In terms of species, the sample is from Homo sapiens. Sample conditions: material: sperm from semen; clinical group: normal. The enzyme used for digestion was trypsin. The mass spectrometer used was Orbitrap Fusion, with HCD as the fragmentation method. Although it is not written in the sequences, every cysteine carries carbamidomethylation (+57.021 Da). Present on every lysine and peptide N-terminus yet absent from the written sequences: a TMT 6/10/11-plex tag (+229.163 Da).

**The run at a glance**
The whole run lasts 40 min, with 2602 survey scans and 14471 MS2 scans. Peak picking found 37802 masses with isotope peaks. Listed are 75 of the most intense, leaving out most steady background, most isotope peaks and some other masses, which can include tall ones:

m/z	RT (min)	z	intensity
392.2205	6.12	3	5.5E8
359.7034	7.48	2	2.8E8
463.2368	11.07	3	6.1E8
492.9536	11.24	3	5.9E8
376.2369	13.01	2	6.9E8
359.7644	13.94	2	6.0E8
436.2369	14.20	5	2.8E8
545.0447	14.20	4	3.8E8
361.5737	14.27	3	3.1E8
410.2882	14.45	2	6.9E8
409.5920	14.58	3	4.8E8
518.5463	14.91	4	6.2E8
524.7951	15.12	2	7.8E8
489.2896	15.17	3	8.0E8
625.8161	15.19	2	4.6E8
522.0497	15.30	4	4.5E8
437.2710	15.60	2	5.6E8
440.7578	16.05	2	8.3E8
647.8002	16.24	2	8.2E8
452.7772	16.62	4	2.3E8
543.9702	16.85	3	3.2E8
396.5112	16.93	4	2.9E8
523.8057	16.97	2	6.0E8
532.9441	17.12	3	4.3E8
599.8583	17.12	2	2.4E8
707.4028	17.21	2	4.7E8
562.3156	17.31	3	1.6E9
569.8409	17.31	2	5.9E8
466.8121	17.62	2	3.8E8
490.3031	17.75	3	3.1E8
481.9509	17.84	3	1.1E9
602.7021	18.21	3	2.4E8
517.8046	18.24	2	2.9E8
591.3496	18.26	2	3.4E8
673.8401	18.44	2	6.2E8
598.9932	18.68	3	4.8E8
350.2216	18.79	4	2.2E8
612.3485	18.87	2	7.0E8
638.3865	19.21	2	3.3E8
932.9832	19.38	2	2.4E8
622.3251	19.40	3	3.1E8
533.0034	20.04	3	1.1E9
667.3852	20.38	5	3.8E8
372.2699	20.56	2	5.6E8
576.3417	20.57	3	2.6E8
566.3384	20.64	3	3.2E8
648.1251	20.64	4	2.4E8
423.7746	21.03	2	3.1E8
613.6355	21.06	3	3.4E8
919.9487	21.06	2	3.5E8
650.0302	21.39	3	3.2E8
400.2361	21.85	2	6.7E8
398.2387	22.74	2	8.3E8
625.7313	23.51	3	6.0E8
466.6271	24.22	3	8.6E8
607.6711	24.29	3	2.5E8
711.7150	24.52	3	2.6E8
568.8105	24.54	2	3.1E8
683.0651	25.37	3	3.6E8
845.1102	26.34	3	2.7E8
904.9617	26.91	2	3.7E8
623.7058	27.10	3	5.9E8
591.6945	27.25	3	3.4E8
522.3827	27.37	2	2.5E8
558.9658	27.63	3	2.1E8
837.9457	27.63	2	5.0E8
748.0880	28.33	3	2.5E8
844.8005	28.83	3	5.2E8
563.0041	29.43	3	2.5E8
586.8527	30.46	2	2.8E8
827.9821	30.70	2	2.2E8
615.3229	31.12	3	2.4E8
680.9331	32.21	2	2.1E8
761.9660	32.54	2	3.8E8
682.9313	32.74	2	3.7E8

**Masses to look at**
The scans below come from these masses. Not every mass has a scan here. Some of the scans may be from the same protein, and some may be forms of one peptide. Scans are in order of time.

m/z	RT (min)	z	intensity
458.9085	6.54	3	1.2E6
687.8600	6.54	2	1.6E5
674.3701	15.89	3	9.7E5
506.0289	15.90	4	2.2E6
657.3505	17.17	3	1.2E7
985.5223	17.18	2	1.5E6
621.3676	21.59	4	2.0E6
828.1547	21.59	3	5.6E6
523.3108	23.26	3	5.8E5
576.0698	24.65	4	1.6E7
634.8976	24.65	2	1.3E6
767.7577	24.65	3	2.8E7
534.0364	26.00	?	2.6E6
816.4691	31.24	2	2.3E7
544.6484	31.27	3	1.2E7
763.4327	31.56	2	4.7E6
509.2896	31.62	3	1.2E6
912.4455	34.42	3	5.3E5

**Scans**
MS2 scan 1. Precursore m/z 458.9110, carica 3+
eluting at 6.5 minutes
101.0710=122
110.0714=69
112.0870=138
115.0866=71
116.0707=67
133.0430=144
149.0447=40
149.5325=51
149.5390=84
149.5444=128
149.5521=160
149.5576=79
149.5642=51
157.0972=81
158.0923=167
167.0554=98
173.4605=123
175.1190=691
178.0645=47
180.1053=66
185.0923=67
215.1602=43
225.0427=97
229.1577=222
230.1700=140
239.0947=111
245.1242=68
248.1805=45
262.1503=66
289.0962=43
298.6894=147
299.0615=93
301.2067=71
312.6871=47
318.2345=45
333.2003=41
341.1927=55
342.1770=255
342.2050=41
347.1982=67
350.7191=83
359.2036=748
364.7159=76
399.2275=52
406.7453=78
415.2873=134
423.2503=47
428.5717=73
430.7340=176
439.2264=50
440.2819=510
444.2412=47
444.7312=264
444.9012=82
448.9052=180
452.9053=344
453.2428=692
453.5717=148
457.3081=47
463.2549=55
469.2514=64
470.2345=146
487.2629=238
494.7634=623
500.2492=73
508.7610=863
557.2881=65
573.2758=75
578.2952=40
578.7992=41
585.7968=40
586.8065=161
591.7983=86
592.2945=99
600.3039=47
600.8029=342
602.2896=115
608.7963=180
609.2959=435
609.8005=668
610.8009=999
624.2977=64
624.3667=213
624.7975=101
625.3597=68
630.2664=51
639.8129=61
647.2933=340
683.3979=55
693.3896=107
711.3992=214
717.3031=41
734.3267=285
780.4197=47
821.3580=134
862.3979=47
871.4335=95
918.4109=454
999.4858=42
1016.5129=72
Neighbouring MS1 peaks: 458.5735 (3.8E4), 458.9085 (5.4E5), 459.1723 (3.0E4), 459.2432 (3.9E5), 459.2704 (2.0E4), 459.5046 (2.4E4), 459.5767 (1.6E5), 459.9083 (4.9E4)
Best match: ARPSSCQPSR
Reliability: strong, 90%
Source protein: Armadillo repeat-containing protein 12 (ARMC12, Q5T9G4)
Labelled peaks: 101.07 = immonium Q; 112.09 = immonium R-NH3; 133.04 = immonium C(cam); 157.10 = int. PS-CO; 158.09 = y(1)-NH3; 175.12 = y(1); 180.11 = y(3)^2; 185.09 = int. PS; 229.16 = b(2)^2; 230.17 = cleaved tag; 245.12 = y(2)-NH3; 262.15 = y(2); 289.10 = int. CQ; 301.21 = b(1); 312.69 = b(4)-NH3^2; 341.19 = y(3)-H2O; 342.18 = y(3)-NH3; 359.20 = y(3); 364.72 = b(5)^2; 440.28 = b(2)-NH3; 444.73 = b(6)^2; 452.91 = p-H2O^3; 457.31 = b(2); 469.25 = y(4)-H2O; 470.23 = y(4)-NH3; 487.26 = y(4); 500.25 = b(7)-NH3^2; 508.76 = b(7)^2; 557.29 = b(8)^2; 591.80 = b(9)-H2O^2; 592.29 = b(9)-NH3^2; 600.80 = b(9)^2; 624.37 = b(4)-NH3; 630.27 = y(5)-NH3; 647.29 = y(5); 711.40 = b(5)-NH3; 717.30 = y(6)-NH3; 734.33 = y(6); 821.36 = y(7); 871.43 = b(6)-NH3; 918.41 = y(8); 999.49 = b(7)-NH3; 1016.51 = b(7)

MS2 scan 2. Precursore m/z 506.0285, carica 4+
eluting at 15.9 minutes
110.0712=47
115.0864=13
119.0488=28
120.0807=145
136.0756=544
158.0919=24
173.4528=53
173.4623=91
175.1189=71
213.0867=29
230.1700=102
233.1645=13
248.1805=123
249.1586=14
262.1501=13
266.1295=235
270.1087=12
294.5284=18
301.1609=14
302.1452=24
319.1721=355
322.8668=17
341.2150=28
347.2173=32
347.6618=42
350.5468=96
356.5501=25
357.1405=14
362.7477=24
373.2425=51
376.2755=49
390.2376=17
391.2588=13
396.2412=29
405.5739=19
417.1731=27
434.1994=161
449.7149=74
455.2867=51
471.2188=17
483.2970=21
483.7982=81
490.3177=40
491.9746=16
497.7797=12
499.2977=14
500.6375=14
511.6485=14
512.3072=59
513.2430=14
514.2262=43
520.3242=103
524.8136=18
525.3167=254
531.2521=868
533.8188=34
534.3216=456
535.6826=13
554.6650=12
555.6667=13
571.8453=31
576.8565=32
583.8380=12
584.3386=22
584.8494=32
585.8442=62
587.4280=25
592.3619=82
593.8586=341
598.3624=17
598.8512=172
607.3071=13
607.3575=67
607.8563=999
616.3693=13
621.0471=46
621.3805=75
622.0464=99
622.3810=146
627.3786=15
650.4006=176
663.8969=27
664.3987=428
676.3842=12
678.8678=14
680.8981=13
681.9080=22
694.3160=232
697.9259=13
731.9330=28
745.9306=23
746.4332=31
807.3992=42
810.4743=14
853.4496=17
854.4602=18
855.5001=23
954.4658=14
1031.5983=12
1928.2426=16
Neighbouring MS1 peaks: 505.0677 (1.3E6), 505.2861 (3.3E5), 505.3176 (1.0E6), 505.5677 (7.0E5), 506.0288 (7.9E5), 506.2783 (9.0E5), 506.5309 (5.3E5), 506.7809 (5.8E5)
Best match: KHGQGTFIYPDGSR
Reliability: very strong, 99%
Source protein: Radial spoke head 1 homolog (RSPH1, Q8WYR4)
Labelled peaks: 110.07 = immonium H; 120.08 = immonium F; 136.08 = immonium Y; 158.09 = y(1)-NH3; 175.12 = y(1); 213.09 = int. PD; 230.17 = cleaved tag; 262.15 = y(2); 266.13 = y(5)^2; 270.11 = int. PDG; 301.16 = y(3)-H2O; 302.15 = y(3)-NH3; 319.17 = y(3); 322.87 = b(5)^3; 347.66 = y(6)^2; 356.55 = b(6)^3; 357.14 = int. PDGS; 362.75 = b(2)^2; 391.26 = b(3)^2; 405.57 = b(7)^3; 417.17 = y(4)-NH3; 434.20 = y(4); 455.29 = b(4)^2; 483.80 = b(5)^2; 513.24 = y(5)-H2O; 514.23 = y(5)-NH3; 525.32 = b(6)-H2O^2; 531.25 = y(5); 534.32 = b(6)^2; 587.43 = b(1); 598.85 = b(7)-H2O^2; 607.86 = b(7)^2; 664.40 = b(8)^2; 694.32 = y(6); 745.93 = b(9)^2; 746.43 = b(9)^2 M+1; 807.40 = y(7); 954.47 = y(8)

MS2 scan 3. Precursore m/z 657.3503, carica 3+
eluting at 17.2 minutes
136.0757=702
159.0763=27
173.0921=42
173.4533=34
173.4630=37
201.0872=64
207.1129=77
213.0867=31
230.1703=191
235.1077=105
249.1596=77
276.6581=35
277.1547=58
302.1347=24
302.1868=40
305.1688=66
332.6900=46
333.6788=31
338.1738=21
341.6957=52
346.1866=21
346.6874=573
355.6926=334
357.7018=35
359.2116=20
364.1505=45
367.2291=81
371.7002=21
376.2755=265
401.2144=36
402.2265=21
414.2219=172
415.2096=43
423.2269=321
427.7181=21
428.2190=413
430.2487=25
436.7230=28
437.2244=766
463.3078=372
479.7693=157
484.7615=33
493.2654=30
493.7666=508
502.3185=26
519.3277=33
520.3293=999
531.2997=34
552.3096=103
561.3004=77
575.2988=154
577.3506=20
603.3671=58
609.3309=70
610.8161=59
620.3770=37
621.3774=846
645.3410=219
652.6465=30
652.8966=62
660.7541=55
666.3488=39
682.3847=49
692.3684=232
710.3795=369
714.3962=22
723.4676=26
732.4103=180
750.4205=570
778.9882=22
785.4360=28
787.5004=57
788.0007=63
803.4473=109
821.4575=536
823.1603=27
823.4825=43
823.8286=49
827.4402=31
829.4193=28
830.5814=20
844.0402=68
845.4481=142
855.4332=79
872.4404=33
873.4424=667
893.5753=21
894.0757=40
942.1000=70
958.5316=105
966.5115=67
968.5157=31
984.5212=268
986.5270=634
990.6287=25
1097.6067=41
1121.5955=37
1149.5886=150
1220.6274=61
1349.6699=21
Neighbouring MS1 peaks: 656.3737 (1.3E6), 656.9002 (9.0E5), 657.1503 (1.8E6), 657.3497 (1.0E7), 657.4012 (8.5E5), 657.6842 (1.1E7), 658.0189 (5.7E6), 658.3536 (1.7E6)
Best match: HGQGTYLYAETGSK
Reliability: very strong, 99%
Source protein: Radial spoke head 1 homolog (RSPH1, Q8WYR4)
Labelled peaks: 136.08 = immonium Y; 159.08 = int. GT; 173.09 = int. AE-CO; 201.09 = int. AE; 207.11 = int. YA-CO; 230.17 = cleaved tag; 235.11 = int. YA; 249.16 = int. YL-CO; 276.66 = b(3)^2; 277.15 = int. YL; 302.13 = int. AET; 302.19 = y(4)-H2O^2; 305.17 = b(4)^2; 346.69 = b(5)-H2O^2; 355.69 = b(5)^2; 364.15 = int. YAE; 367.23 = b(1); 376.28 = y(1); 402.23 = y(6)-H2O^2; 428.22 = b(6)-H2O^2; 437.22 = b(6)^2; 463.31 = y(2); 484.76 = b(7)-H2O^2; 493.77 = b(7)^2; 502.32 = y(3)-H2O; 520.33 = y(3); 552.31 = b(3); 575.30 = b(8)^2; 603.37 = y(4)-H2O; 609.33 = b(4); 610.82 = b(9)^2; 621.38 = y(4); 682.38 = a(5); 692.37 = b(5)-H2O; 710.38 = b(5); 732.41 = y(5)-H2O; 750.42 = y(5); 803.45 = y(6)-H2O; 821.46 = y(6); 845.45 = a(6); 855.43 = b(6)-H2O; 873.44 = b(6); 958.53 = a(7); 966.51 = y(7)-H2O; 968.52 = b(7)-H2O; 984.52 = y(7); 986.53 = b(7); 1097.61 = y(8); 1121.60 = a(8); 1149.59 = b(8); 1220.63 = b(9); 1349.67 = b(10)

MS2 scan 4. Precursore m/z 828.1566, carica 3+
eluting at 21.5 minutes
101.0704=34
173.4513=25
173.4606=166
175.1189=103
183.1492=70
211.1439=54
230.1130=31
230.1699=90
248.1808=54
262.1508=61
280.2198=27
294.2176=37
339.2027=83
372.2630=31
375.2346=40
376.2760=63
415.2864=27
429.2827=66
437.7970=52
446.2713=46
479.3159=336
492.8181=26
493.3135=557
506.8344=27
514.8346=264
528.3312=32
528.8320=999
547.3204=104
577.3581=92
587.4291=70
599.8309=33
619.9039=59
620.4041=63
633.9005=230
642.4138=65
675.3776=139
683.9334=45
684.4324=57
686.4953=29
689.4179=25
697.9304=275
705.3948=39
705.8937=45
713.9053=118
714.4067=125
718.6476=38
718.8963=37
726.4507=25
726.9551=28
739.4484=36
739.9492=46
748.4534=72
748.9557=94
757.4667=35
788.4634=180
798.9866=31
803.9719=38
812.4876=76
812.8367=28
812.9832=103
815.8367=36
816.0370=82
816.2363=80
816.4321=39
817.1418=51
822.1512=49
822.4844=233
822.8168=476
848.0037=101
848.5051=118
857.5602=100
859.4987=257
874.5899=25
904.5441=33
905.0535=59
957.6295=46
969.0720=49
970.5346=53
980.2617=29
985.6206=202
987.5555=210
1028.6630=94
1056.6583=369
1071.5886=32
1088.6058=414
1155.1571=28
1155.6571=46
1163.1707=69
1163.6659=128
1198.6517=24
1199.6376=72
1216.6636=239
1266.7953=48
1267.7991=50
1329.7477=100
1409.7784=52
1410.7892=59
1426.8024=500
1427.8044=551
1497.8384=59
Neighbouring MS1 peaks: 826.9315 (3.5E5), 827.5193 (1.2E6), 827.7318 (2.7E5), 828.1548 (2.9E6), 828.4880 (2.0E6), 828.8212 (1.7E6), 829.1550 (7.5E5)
Best match: KVGNQAPLQTQALQTASLR
Reliability: very strong, 99%
Source protein: Actin-like protein 7A (ACTL7A, Q9Y615)
Labelled peaks: 101.07 = immonium Q; 175.12 = y(1); 183.15 = int. PL-CO; 211.14 = int. PL; 230.11 = int. QT; 230.17 = cleaved tag; 294.22 = b(1)^2; 339.20 = int. PLQ; 372.26 = b(3)^2; 375.23 = y(3); 429.28 = b(4)^2; 446.27 = y(4); 493.31 = b(5)^2; 528.83 = b(6)^2; 547.32 = y(5); 577.36 = b(7)^2; 587.43 = b(1); 599.83 = y(11)-H2O^2; 633.90 = b(8)^2; 675.38 = y(6); 686.50 = b(2); 689.42 = b(9)-NH3^2; 697.93 = b(9)^2; 705.39 = y(13)-NH3^2; 705.89 = y(13)-NH3^2 M+1; 713.91 = y(13)^2; 714.41 = y(13)^2 M+1; 739.45 = b(10)-H2O^2; 739.95 = b(10)-H2O^2 M+1; 748.45 = b(10)^2; 748.96 = b(10)^2 M+1; 788.46 = y(7); 803.97 = b(11)-NH3^2; 812.49 = b(11)^2; 812.98 = b(11)^2 M+1; 822.15 = p-H2O^3; 822.48 = p-NH3^3; 822.82 = p-NH3^3 M+1; 848.00 = b(12)^2; 848.51 = b(12)^2 M+1; 857.56 = b(4); 859.50 = y(8); 904.54 = b(13)^2; 905.05 = b(13)^2 M+1; 957.63 = a(5); 970.53 = y(9)-NH3; 985.62 = b(5); 987.56 = y(9); 1028.66 = a(6); 1056.66 = b(6); 1071.59 = y(10)-NH3; 1088.61 = y(10); 1198.65 = y(11)-H2O; 1199.64 = y(11)-NH3; 1216.66 = y(11); 1266.80 = b(8); 1267.80 = b(8) M+1; 1329.75 = y(12); 1409.78 = y(13)-NH3; 1410.79 = y(13)-NH3 M+1; 1426.80 = y(13); 1427.80 = y(13) M+1; 1497.84 = y(14)

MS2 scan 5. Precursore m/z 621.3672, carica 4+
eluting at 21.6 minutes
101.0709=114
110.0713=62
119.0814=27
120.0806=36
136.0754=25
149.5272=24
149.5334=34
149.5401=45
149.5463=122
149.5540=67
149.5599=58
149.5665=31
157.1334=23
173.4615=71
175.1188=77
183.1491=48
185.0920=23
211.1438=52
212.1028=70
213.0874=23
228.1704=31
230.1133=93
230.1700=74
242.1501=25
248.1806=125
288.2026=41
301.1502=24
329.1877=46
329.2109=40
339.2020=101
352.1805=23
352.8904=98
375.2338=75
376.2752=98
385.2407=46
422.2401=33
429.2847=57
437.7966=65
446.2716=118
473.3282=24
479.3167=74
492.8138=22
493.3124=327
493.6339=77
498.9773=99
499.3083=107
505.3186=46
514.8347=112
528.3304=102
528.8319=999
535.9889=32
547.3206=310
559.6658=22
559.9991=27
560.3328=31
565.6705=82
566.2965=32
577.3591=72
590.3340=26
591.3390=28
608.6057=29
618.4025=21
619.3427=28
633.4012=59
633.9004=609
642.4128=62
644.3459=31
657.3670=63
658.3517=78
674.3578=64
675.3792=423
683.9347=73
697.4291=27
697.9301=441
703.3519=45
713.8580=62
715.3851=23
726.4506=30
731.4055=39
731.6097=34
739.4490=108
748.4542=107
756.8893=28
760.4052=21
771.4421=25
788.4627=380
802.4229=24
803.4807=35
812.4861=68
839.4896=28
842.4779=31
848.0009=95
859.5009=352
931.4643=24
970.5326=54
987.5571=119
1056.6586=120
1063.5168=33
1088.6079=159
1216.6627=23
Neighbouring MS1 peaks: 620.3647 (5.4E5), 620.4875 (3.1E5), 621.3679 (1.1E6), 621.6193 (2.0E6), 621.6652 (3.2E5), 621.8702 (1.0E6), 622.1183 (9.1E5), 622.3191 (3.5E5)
The same neutral mass as scan 4, in a different charge state and at about the same time. Recurring here: that scan's y(4), y(5), y(6), y(7), y(8), y(9), y(10) and y(11).
Best match: KVGNQAPLQTQALQTASLR
Reliability: very strong, 99%
Source protein: Actin-like protein 7A (ACTL7A, Q9Y615)
Labelled peaks: 101.07 = immonium Q; 175.12 = y(1); 183.15 = int. PL-CO; 211.14 = int. PL; 212.10 = int. QT-H2O; 230.11 = int. QT; 230.17 = cleaved tag; 242.15 = int. LQ; 288.20 = y(2); 301.15 = int. TQA; 329.19 = y(6)-H2O^2; 339.20 = int. PLQ; 375.23 = y(3); 429.28 = b(4)^2; 446.27 = y(4); 493.31 = b(5)^2; 528.83 = b(6)^2; 547.32 = y(5); 577.36 = b(7)^2; 633.90 = b(8)^2; 657.37 = y(6)-H2O; 658.35 = y(6)-NH3; 675.38 = y(6); 697.93 = b(9)^2; 739.45 = b(10)-H2O^2; 748.45 = b(10)^2; 771.44 = y(7)-NH3; 788.46 = y(7); 803.48 = b(11)-H2O^2; 812.49 = b(11)^2; 839.49 = b(12)-NH3^2; 842.48 = y(8)-NH3; 848.00 = b(12)^2; 859.50 = y(8); 970.53 = y(9)-NH3; 987.56 = y(9); 1056.66 = b(6); 1088.61 = y(10); 1216.66 = y(11)

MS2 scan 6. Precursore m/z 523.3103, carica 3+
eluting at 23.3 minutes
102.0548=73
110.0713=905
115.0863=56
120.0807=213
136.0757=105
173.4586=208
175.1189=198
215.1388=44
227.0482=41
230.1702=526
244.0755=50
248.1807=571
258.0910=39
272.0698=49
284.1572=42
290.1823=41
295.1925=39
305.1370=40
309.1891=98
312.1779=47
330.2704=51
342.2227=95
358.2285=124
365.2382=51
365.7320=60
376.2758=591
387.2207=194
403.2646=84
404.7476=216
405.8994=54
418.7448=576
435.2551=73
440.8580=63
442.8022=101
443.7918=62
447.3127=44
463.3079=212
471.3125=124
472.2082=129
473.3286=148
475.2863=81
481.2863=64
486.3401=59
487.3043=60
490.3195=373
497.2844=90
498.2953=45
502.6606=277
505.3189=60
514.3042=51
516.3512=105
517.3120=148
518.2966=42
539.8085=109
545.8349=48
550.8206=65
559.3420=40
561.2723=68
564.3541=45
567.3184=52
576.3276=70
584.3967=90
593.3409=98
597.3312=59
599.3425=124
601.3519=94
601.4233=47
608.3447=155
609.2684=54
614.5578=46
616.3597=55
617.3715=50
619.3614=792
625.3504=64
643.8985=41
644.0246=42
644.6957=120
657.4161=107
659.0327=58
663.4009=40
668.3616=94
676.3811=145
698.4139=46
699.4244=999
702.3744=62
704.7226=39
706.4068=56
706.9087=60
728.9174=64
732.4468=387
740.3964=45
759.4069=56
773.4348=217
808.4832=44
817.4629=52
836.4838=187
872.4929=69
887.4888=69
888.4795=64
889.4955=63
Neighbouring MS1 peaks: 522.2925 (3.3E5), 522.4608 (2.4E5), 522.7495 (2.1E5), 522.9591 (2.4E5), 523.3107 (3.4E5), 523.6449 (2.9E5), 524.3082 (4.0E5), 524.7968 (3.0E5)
Best match: QLLDHLENK
Reliability: very strong, 99%
Source protein: UDP-glucose:glycoprotein glucosyltransferase 2 (UGGT2, Q9NYU1)
Labelled peaks: 102.05 = immonium E; 110.07 = immonium H; 230.17 = cleaved tag; 358.23 = b(1); 376.28 = y(1); 418.74 = b(5)^2; 435.26 = y(5)^2; 471.31 = b(2); 475.29 = b(6)^2; 490.32 = y(2); 517.31 = p-H2O^3; 539.81 = b(7)^2; 584.40 = b(3); 601.35 = y(3)-H2O; 619.36 = y(3); 699.42 = b(4); 732.45 = y(4); 808.48 = a(5); 836.48 = b(5)

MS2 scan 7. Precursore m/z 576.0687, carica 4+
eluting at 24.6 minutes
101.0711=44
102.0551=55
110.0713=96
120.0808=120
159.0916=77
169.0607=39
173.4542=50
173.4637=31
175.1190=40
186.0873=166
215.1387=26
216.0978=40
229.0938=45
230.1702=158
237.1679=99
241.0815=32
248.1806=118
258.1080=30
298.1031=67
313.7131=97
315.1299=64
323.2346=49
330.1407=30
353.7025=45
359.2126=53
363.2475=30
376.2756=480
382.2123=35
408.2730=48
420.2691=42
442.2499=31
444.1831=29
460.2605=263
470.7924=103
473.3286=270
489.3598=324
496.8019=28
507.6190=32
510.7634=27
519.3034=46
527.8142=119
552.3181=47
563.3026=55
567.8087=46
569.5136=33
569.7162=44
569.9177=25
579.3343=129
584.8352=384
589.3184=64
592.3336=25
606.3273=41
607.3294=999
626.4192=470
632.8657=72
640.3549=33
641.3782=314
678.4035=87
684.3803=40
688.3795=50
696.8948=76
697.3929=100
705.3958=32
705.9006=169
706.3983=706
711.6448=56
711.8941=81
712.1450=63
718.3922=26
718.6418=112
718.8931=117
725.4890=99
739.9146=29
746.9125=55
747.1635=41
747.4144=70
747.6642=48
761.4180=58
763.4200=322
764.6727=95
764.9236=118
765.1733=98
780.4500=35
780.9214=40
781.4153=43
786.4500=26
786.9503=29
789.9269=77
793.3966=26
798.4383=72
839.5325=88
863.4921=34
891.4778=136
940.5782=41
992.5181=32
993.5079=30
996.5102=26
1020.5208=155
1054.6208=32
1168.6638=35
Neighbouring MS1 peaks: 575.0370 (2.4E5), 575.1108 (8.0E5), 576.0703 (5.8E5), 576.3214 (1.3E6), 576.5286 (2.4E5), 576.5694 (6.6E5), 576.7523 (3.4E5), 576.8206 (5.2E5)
Best match: ETFVGQELNNTNVHLK
Reliability: very strong, 99%
Source protein: Actin-like protein 7A (ACTL7A, Q9Y615)
Labelled peaks: 101.07 = immonium Q; 102.06 = immonium E; 110.07 = immonium H; 120.08 = immonium F; 186.09 = int. GQ; 216.10 = int. NT; 229.09 = int. NN; 230.17 = cleaved tag; 258.11 = int. QE; 313.71 = y(3)^2; 315.13 = int. GQE; 330.14 = int. NNT; 359.21 = b(1); 363.25 = y(4)^2; 376.28 = y(1); 420.27 = y(5)^2; 442.25 = b(2)-H2O; 444.18 = int. NNTN; 460.26 = b(2); 470.79 = y(6)^2; 489.36 = y(2); 519.30 = y(7)-NH3^2; 527.81 = y(7)^2; 579.33 = a(3); 584.84 = y(8)^2; 589.32 = b(3)-H2O; 607.33 = b(3); 626.42 = y(3); 632.87 = y(9)-NH3^2; 641.38 = y(9)^2; 678.40 = a(4); 696.89 = y(10)-H2O^2; 697.39 = y(10)-H2O^2 M+1; 705.90 = y(10)^2; 706.40 = b(4); 725.49 = y(4); 761.42 = y(11)-NH3^2; 763.42 = b(5); 789.93 = y(12)-NH3^2; 798.44 = y(12)^2; 839.53 = y(5); 891.48 = b(6); 940.58 = y(6); 1020.52 = b(7); 1054.62 = y(7); 1168.66 = y(8)

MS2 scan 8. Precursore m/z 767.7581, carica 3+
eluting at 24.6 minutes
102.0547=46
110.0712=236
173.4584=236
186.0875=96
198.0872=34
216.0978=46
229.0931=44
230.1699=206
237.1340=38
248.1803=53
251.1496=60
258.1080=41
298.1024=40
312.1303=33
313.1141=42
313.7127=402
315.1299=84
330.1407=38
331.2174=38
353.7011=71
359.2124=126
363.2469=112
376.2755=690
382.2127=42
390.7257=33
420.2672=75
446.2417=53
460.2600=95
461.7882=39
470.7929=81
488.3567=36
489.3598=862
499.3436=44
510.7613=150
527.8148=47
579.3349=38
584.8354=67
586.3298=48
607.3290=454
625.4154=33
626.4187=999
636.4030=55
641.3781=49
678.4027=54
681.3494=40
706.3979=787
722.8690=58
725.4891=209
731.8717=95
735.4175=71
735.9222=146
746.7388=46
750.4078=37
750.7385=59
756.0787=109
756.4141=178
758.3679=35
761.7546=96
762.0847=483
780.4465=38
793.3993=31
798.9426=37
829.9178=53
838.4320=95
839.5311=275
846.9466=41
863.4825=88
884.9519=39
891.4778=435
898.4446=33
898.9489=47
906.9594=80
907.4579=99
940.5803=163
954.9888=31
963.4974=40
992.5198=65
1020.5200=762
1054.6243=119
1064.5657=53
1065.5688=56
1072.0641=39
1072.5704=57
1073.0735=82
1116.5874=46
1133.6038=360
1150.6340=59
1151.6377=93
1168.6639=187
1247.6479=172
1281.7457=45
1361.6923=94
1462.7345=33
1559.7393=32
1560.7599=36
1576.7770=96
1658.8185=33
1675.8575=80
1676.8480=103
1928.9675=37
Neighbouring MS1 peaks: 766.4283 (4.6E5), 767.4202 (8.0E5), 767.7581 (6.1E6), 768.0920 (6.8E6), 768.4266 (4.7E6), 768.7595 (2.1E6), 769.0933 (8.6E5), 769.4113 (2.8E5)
The same neutral mass as scan 7, at another charge and at about the same time. The peaks in common include scan 7's y(5)^2, y(6), y(6)^2, y(7), y(7)^2, y(8), y(8)^2 and y(9)^2.
Best match: ETFVGQELNNTNVHLK
Reliability: very strong, 99%
Source protein: Actin-like protein 7A (ACTL7A, Q9Y615)
Labelled peaks: 102.05 = immonium E; 110.07 = immonium H; 186.09 = int. GQ; 198.09 = int. NT-H2O; 216.10 = int. NT; 229.09 = int. NN; 230.17 = cleaved tag; 237.13 = int. VH; 251.15 = int. HL; 258.11 = int. QE; 312.13 = int. NNT-H2O; 313.71 = y(3)^2; 315.13 = int. GQE; 330.14 = int. NNT; 331.22 = a(1); 359.21 = b(1); 363.25 = y(4)^2; 376.28 = y(1); 420.27 = y(5)^2; 460.26 = b(2); 461.79 = y(6)-H2O^2; 470.79 = y(6)^2; 489.36 = y(2); 527.81 = y(7)^2; 579.33 = a(3); 584.84 = y(8)^2; 607.33 = b(3); 626.42 = y(3); 641.38 = y(9)^2; 678.40 = a(4); 706.40 = b(4); 725.49 = y(4); 761.75 = p-H2O^3; 762.08 = p-NH3^3; 839.53 = y(5); 863.48 = a(6); 891.48 = b(6); 898.44 = b(14)-NH3^2; 898.95 = b(14)-NH3^2 M+1; 906.96 = b(14)^2; 907.46 = b(14)^2 M+1; 940.58 = y(6); 954.99 = b(15)-NH3^2; 963.50 = b(15)^2; 992.52 = a(7); 1020.52 = b(7); 1054.62 = y(7); 1116.59 = b(8)-NH3; 1133.60 = b(8); 1151.64 = y(8)-NH3; 1168.66 = y(8); 1247.65 = b(9); 1281.75 = y(9); 1361.69 = b(10); 1462.73 = b(11); 1576.78 = b(12); 1658.82 = b(13)-NH3; 1675.86 = b(13); 1676.85 = b(13) M+1

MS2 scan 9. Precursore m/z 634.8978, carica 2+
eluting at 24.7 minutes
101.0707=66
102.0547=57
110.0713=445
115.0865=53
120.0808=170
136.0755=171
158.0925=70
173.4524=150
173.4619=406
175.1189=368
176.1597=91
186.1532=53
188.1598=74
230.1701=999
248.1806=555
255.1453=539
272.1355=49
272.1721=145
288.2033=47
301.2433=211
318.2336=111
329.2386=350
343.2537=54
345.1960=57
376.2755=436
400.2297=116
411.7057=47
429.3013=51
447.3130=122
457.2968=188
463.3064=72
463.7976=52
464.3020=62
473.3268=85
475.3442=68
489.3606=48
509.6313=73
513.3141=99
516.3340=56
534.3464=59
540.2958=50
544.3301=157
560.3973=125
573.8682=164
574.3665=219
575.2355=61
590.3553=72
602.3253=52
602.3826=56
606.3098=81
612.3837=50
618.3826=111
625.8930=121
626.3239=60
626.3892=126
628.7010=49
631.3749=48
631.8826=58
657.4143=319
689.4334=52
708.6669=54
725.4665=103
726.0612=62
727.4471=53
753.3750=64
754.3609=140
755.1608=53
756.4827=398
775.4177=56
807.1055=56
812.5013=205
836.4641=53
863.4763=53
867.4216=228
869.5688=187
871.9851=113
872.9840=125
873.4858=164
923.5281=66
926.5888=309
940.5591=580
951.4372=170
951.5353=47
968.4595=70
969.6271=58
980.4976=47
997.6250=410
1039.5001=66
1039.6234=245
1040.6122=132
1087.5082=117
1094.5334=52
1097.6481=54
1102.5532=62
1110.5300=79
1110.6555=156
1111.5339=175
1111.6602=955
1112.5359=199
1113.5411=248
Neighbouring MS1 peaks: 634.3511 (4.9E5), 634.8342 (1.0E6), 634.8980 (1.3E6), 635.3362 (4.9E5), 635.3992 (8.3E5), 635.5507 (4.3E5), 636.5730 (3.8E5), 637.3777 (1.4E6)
Best match: VQSLVLGAPR
Reliability: very strong, 99%
Source protein: Integrin alpha-M (ITGAM, P11215) (or a close relative)
Labelled peaks: 101.07 = immonium Q; 158.09 = y(1)-NH3; 175.12 = y(1); 230.17 = cleaved tag; 255.15 = y(2)-NH3; 272.17 = y(2); 301.24 = a(1); 329.24 = b(1); 400.23 = y(4); 429.30 = a(2); 457.30 = b(2); 513.31 = y(5); 516.33 = a(3); 544.33 = b(3); 612.38 = y(6); 625.89 = p-H2O^2; 626.39 = p-NH3^2; 657.41 = b(4); 725.47 = y(7); 756.48 = b(5); 812.50 = y(8); 869.57 = b(6); 923.53 = y(9)-NH3; 926.59 = b(7); 940.56 = y(9); 969.63 = a(8); 997.63 = b(8)

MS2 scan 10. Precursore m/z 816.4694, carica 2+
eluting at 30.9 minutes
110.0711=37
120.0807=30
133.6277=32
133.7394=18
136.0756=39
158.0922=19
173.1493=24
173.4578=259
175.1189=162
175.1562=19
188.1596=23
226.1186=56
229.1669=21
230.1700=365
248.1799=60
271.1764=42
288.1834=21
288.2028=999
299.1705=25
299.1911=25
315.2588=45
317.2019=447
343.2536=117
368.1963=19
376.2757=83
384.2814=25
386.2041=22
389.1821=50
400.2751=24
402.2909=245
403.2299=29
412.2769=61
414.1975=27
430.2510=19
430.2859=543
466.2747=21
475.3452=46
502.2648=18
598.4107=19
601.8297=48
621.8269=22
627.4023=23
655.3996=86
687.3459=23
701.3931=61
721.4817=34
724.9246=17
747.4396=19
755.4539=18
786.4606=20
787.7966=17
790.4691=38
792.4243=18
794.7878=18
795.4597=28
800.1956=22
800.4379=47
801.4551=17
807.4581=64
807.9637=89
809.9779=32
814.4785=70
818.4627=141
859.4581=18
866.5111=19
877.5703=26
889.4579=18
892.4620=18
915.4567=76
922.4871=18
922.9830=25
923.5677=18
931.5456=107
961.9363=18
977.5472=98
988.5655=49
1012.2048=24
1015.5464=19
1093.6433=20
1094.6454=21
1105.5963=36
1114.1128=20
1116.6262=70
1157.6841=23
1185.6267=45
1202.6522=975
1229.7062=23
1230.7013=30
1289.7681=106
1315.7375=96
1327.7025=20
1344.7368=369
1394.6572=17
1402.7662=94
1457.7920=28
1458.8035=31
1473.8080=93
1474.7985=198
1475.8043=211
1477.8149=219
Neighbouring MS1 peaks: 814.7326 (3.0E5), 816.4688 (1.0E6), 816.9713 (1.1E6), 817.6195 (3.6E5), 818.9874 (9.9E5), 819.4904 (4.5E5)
Best match: SIPQYLGQLDIR
Reliability: very strong, 99%
Source protein: Armadillo repeat-containing protein 12 (ARMC12, Q5T9G4)
Labelled peaks: 136.08 = immonium Y; 158.09 = y(1)-NH3; 175.12 = y(1); 226.12 = int. PQ; 230.17 = cleaved tag; 271.18 = y(2)-NH3; 288.20 = y(2); 299.17 = int. LGQ; 317.20 = b(1); 386.20 = y(3)-NH3; 389.18 = int. PQY; 402.29 = a(2); 403.23 = y(3); 412.28 = b(2)-H2O; 414.20 = int. GQLD; 430.29 = b(2); 502.26 = int. IPQY; 601.83 = y(10)^2; 627.40 = a(4); 655.40 = b(4); 687.35 = int. PQYLGQ; 701.39 = y(6); 790.47 = a(5); 807.46 = p-H2O^2; 807.96 = p-NH3^2; 814.48 = y(7); 818.46 = b(5); 931.55 = b(6); 977.55 = y(8); 988.57 = b(7); 1105.60 = y(9); 1116.63 = b(8); 1185.63 = y(10)-NH3; 1202.65 = y(10); 1229.71 = b(9); 1230.70 = b(9) M+1; 1315.74 = y(11); 1327.70 = b(10)-NH3; 1344.74 = b(10)

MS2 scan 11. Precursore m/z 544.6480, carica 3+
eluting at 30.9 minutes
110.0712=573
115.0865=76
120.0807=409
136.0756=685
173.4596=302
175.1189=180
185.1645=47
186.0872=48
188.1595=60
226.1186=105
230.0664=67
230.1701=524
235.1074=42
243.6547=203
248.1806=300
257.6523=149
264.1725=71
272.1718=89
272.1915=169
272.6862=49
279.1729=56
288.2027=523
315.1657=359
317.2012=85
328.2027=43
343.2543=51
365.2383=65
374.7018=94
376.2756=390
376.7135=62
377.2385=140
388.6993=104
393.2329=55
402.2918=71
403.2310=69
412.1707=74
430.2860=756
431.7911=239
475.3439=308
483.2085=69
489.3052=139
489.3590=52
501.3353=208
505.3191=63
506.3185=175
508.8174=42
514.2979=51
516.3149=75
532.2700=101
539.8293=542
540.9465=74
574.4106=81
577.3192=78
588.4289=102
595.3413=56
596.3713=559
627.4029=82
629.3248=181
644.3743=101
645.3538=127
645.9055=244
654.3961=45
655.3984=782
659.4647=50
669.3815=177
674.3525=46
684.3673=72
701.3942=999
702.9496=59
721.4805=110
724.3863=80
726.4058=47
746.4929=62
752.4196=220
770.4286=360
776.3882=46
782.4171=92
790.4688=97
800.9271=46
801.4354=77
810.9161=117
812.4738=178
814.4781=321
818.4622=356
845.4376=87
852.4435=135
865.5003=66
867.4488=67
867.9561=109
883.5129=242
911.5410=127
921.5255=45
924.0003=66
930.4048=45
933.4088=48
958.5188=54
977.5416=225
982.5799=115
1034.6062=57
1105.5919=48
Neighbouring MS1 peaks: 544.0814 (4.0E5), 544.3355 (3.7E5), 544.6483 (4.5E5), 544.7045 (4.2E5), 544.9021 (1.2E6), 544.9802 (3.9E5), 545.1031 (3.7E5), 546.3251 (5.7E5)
The same neutral mass as scan 10, in a different charge state and at about the same time. Shared peaks include that scan's b(5), y(1), y(2), y(3), y(6), y(7), y(8) and y(9).
Best match: SIPQYLGQLDIR
Reliability: very strong, 99%
Source protein: Armadillo repeat-containing protein 12 (ARMC12, Q5T9G4)
Labelled peaks: 136.08 = immonium Y; 175.12 = y(1); 230.17 = cleaved tag; 288.20 = y(2); 317.20 = b(1); 402.29 = a(2); 403.23 = y(3); 430.29 = b(2); 516.31 = y(4); 627.40 = a(4); 644.37 = y(5); 655.40 = b(4); 684.37 = y(6)-NH3; 701.39 = y(6); 790.47 = a(5); 801.44 = b(5)-NH3; 814.48 = y(7); 818.46 = b(5); 977.54 = y(8); 1105.59 = y(9)

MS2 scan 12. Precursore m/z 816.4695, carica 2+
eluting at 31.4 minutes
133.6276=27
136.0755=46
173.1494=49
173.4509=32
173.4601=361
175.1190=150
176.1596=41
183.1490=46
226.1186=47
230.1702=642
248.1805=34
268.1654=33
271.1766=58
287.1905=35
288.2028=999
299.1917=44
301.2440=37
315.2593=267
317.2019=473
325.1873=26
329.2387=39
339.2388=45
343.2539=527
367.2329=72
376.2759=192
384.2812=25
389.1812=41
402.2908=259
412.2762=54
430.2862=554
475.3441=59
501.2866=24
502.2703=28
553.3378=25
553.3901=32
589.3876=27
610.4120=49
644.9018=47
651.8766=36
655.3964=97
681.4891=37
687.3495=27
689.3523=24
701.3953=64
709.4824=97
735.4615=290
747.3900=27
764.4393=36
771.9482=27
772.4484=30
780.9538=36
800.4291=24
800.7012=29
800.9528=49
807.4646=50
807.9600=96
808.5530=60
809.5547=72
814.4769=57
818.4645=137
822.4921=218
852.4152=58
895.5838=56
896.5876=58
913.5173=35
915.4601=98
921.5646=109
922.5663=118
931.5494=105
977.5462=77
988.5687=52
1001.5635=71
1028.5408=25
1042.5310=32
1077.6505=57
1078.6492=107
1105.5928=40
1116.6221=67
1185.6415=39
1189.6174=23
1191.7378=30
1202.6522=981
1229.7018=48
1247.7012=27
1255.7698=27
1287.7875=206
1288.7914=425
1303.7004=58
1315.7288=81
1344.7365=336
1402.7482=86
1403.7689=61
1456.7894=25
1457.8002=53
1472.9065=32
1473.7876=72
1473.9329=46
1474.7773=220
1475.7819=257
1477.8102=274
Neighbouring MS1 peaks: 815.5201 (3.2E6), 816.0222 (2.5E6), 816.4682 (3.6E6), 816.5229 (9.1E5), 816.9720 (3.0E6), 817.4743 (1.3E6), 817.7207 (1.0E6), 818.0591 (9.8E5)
The same precursor as scan 10. Recurring here: that scan's y(1), y(2), y(6), y(7), y(8), y(9), y(10) and y(11).
Best match: SIPQYLGQLDIR
Reliability: very strong, 99%
Source protein: Armadillo repeat-containing protein 12 (ARMC12, Q5T9G4)
Labelled peaks: 136.08 = immonium Y; 175.12 = y(1); 226.12 = int. PQ; 230.17 = cleaved tag; 271.18 = y(2)-NH3; 288.20 = y(2); 317.20 = b(1); 389.18 = int. PQY; 402.29 = a(2); 412.28 = b(2)-H2O; 430.29 = b(2); 655.40 = b(4); 687.35 = int. PQYLGQ; 701.40 = y(6); 807.46 = p-H2O^2; 807.96 = p-NH3^2; 814.48 = y(7); 818.46 = b(5); 931.55 = b(6); 977.55 = y(8); 988.57 = b(7); 1105.59 = y(9); 1116.62 = b(8); 1185.64 = y(10)-NH3; 1202.65 = y(10); 1229.70 = b(9); 1315.73 = y(11); 1344.74 = b(10); 1457.80 = b(11)
Probably co-isolated: LPLGVVSPYVK, 2+, precursor 815.52. Ions: 376.28 = y(1); 475.34 = y(2); 553.39 = b(3); 610.41 = b(4); 709.48 = b(5); 735.46 = y(4); 808.55 = b(6); 822.49 = y(5); 895.58 = b(7); 921.56 = y(6); 1077.65 = y(8); 1287.79 = y(10)

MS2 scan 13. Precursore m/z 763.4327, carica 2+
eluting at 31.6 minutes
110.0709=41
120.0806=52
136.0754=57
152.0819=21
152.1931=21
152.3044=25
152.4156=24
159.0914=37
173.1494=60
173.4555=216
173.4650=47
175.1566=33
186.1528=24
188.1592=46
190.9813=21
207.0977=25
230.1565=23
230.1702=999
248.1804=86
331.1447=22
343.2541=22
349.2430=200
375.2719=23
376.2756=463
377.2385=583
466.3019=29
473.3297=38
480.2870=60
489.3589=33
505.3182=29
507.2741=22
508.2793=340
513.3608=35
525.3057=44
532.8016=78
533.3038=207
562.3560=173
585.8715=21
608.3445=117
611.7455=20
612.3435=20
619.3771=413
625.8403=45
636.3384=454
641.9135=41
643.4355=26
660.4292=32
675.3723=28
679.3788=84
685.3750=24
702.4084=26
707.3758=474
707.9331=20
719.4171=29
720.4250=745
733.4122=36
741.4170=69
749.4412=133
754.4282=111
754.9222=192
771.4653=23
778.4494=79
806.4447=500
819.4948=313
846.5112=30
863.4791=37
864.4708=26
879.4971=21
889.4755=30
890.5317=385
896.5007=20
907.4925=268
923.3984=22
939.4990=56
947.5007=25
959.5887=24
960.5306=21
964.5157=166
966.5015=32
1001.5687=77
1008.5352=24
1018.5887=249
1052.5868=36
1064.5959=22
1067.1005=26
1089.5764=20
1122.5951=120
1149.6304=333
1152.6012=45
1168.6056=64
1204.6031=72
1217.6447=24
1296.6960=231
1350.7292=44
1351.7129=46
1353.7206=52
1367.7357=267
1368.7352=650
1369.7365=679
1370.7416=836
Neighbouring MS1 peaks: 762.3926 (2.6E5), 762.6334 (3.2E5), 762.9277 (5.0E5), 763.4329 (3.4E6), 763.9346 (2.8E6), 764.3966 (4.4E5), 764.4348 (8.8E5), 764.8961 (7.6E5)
Best match: FMQAVTGWK
Reliability: very strong, 99%
Source protein: Angiotensinogen (AGT, P01019)
Labelled peaks: 120.08 = immonium F; 159.09 = immonium W; 230.17 = cleaved tag; 331.14 = int. MQA; 349.24 = a(1); 376.28 = y(1); 377.24 = b(1); 480.29 = a(2); 508.28 = b(2); 562.36 = y(2); 608.34 = a(3); 619.38 = y(3); 636.34 = b(3); 679.38 = a(4); 702.41 = y(4)-H2O; 707.38 = b(4); 720.43 = y(4); 754.43 = p-H2O^2; 754.92 = p-NH3^2; 778.45 = a(5); 806.44 = b(5); 819.49 = y(5); 879.50 = a(6); 889.48 = b(6)-H2O; 890.53 = y(6); 907.49 = b(6); 964.52 = b(7); 1001.57 = y(7)-NH3; 1018.59 = y(7); 1149.63 = y(8)

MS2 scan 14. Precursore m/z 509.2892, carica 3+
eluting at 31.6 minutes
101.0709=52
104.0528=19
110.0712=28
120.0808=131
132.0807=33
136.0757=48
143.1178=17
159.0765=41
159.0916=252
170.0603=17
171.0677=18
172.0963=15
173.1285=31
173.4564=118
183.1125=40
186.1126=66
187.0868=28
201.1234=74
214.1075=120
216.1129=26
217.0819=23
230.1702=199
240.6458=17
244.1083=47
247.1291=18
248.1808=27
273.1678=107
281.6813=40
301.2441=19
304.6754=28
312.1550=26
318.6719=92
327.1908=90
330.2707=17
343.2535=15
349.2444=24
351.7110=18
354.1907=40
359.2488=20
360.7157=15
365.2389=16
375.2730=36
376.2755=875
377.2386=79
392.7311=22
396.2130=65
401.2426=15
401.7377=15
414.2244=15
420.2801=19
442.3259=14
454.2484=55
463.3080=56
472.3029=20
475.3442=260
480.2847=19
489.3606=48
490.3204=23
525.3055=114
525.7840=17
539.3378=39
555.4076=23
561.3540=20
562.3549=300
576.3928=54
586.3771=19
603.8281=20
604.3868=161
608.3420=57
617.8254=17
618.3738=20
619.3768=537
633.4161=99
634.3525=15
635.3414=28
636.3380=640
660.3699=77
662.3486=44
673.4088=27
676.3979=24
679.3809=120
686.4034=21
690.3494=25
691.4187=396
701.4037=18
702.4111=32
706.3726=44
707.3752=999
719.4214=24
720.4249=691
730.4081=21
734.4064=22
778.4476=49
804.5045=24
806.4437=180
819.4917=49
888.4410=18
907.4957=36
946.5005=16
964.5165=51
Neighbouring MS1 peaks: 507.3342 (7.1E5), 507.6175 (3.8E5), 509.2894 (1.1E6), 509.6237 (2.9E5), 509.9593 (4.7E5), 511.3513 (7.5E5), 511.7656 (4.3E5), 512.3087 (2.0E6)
Same neutral mass as scan 13, at another charge and at about the same time. Recurring here: that scan's b(5), b(6), b(7), y(1), y(2), y(3), y(4) and y(5).
Best match: FMQAVTGWK
Reliability: very strong, 99%
Source protein: Angiotensinogen (AGT, P01019)
Labelled peaks: 101.07 = immonium Q; 104.05 = immonium M; 120.08 = immonium F; 159.08 = int. TG; 159.09 = immonium W; 173.13 = int. VT-CO; 183.11 = int. VT-H2O; 201.12 = int. VT; 216.11 = int. GW-CO; 230.17 = cleaved tag; 244.11 = int. GW; 273.17 = y(2)-NH3^2; 281.68 = y(2)^2; 349.24 = a(1); 351.71 = y(4)-H2O^2; 359.25 = y(1)-NH3; 360.72 = y(4)^2; 376.28 = y(1); 377.24 = b(1); 401.24 = y(5)-H2O^2; 401.74 = y(5)-NH3^2; 480.28 = a(2); 562.35 = y(2); 608.34 = a(3); 619.38 = y(3); 636.34 = b(3); 679.38 = a(4); 690.35 = b(4)-NH3; 702.41 = y(4)-H2O; 707.38 = b(4); 720.42 = y(4); 778.45 = a(5); 806.44 = b(5); 819.49 = y(5); 907.50 = b(6); 946.50 = b(7)-H2O; 964.52 = b(7)

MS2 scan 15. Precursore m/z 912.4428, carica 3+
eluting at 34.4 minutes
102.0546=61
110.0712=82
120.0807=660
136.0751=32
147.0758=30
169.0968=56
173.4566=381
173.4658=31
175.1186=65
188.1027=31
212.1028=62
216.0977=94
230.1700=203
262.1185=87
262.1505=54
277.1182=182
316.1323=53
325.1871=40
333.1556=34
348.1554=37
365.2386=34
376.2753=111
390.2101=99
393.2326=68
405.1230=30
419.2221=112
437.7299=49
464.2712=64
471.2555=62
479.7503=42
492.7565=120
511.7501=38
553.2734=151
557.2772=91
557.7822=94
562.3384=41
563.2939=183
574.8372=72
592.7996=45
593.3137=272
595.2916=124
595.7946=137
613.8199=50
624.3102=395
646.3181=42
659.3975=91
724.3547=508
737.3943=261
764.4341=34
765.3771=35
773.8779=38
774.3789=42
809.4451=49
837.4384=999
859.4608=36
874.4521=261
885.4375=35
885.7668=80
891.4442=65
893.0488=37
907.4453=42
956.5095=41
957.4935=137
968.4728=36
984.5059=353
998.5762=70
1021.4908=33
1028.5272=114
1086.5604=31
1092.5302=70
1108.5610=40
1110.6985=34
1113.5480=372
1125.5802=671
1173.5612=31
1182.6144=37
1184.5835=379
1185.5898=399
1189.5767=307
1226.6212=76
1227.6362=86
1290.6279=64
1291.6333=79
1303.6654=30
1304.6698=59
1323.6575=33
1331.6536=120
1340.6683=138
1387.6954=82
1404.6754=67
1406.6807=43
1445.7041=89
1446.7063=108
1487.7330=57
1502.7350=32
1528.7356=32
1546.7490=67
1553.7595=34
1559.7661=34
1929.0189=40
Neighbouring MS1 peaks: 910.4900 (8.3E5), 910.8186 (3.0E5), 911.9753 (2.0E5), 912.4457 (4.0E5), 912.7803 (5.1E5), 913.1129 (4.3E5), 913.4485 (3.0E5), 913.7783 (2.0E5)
Best match: YAEMLFEAFNTPAM[Oxidation]HIAYQSR
Reliability: very strong, 99%
Source protein: Actin-like protein 7A (ACTL7A, Q9Y615)
Labelled peaks: 102.05 = immonium E; 110.07 = immonium H; 120.08 = immonium F; 136.08 = immonium Y; 169.10 = int. PA; 175.12 = y(1); 188.10 = int. NT-CO; 216.10 = int. NT; 230.17 = cleaved tag; 262.12 = int. FN; 262.15 = y(2); 277.12 = int. FE; 316.13 = int. PAM[Oxidation]; 333.16 = int. AFN; 348.16 = int. FEA; 365.24 = a(1); 390.21 = y(3); 393.23 = b(1); 437.73 = y(7)^2; 464.27 = b(2); 553.27 = y(4); 563.29 = y(10)-CH4SO^2; 593.31 = b(3); 595.29 = y(10)^2; 595.79 = y(10)^2 M+1; 624.31 = y(5); 724.35 = b(4); 737.39 = y(6); 809.45 = a(5); 837.44 = b(5); 874.45 = y(7); 956.51 = a(6); 957.49 = y(8)-CH4SO; 984.51 = b(6); 1021.49 = y(8); 1028.53 = y(9)-CH4SO; 1092.53 = y(9); 1113.55 = b(7); 1125.58 = y(10)-CH4SO; 1173.56 = b(18)^2; 1184.58 = b(8); 1185.59 = b(8) M+1; 1189.58 = y(10); 1226.62 = y(11)-CH4SO; 1290.63 = y(11); 1291.63 = y(11) M+1; 1303.67 = a(9); 1331.65 = b(9); 1340.67 = y(12)-CH4SO; 1404.68 = y(12); 1445.70 = b(10); 1446.71 = b(10) M+1; 1487.73 = y(13)-CH4SO; 1528.74 = b(11)-H2O; 1546.75 = b(11)

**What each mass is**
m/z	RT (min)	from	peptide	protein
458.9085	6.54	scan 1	ARPSSCQPSR	ARMC12
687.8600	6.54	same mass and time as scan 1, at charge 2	ARPSSCQPSR	ARMC12
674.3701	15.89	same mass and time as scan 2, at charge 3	KHGQGTFIYPDGSR	RSPH1
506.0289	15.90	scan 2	KHGQGTFIYPDGSR	RSPH1
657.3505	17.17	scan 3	HGQGTYLYAETGSK	RSPH1
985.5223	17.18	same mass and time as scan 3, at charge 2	HGQGTYLYAETGSK	RSPH1
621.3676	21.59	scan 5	KVGNQAPLQTQALQTASLR	ACTL7A
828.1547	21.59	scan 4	KVGNQAPLQTQALQTASLR	ACTL7A
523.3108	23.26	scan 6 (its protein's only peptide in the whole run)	QLLDHLENK	UGGT2 (rests on one peptide)
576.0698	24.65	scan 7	ETFVGQELNNTNVHLK	ACTL7A
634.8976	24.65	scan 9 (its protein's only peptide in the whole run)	VQSLVLGAPR	ITGAM (or a close relative) (rests on one peptide)
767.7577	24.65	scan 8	ETFVGQELNNTNVHLK	ACTL7A
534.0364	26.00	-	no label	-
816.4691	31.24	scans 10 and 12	SIPQYLGQLDIR	ARMC12
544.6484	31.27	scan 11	SIPQYLGQLDIR	ARMC12
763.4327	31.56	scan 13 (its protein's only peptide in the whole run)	FMQAVTGWK	AGT (rests on one peptide)
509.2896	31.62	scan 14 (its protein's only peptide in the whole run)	FMQAVTGWK	AGT (rests on one peptide)
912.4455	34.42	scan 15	YAEMLFEAFNTPAM[Oxidation]HIAYQSR	ACTL7A

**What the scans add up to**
- Scans 1, 10, 11 and 12: 2 peptides of Armadillo repeat-containing protein 12 (ARMC12, Q5T9G4). These scans cover residues 4-15 and 324-333 of its 340 residues.
- Scans 2 and 3: 2 peptides of Radial spoke head 1 homolog (RSPH1, Q8WYR4). These scans cover residues 76-89 and 123-136 of its 309 residues.
- Scans 4, 5, 7, 8 and 15: 3 peptides of Actin-like protein 7A (ACTL7A, Q9Y615). These scans cover residues 16-34, 115-130 and 183-203 of its 435 residues.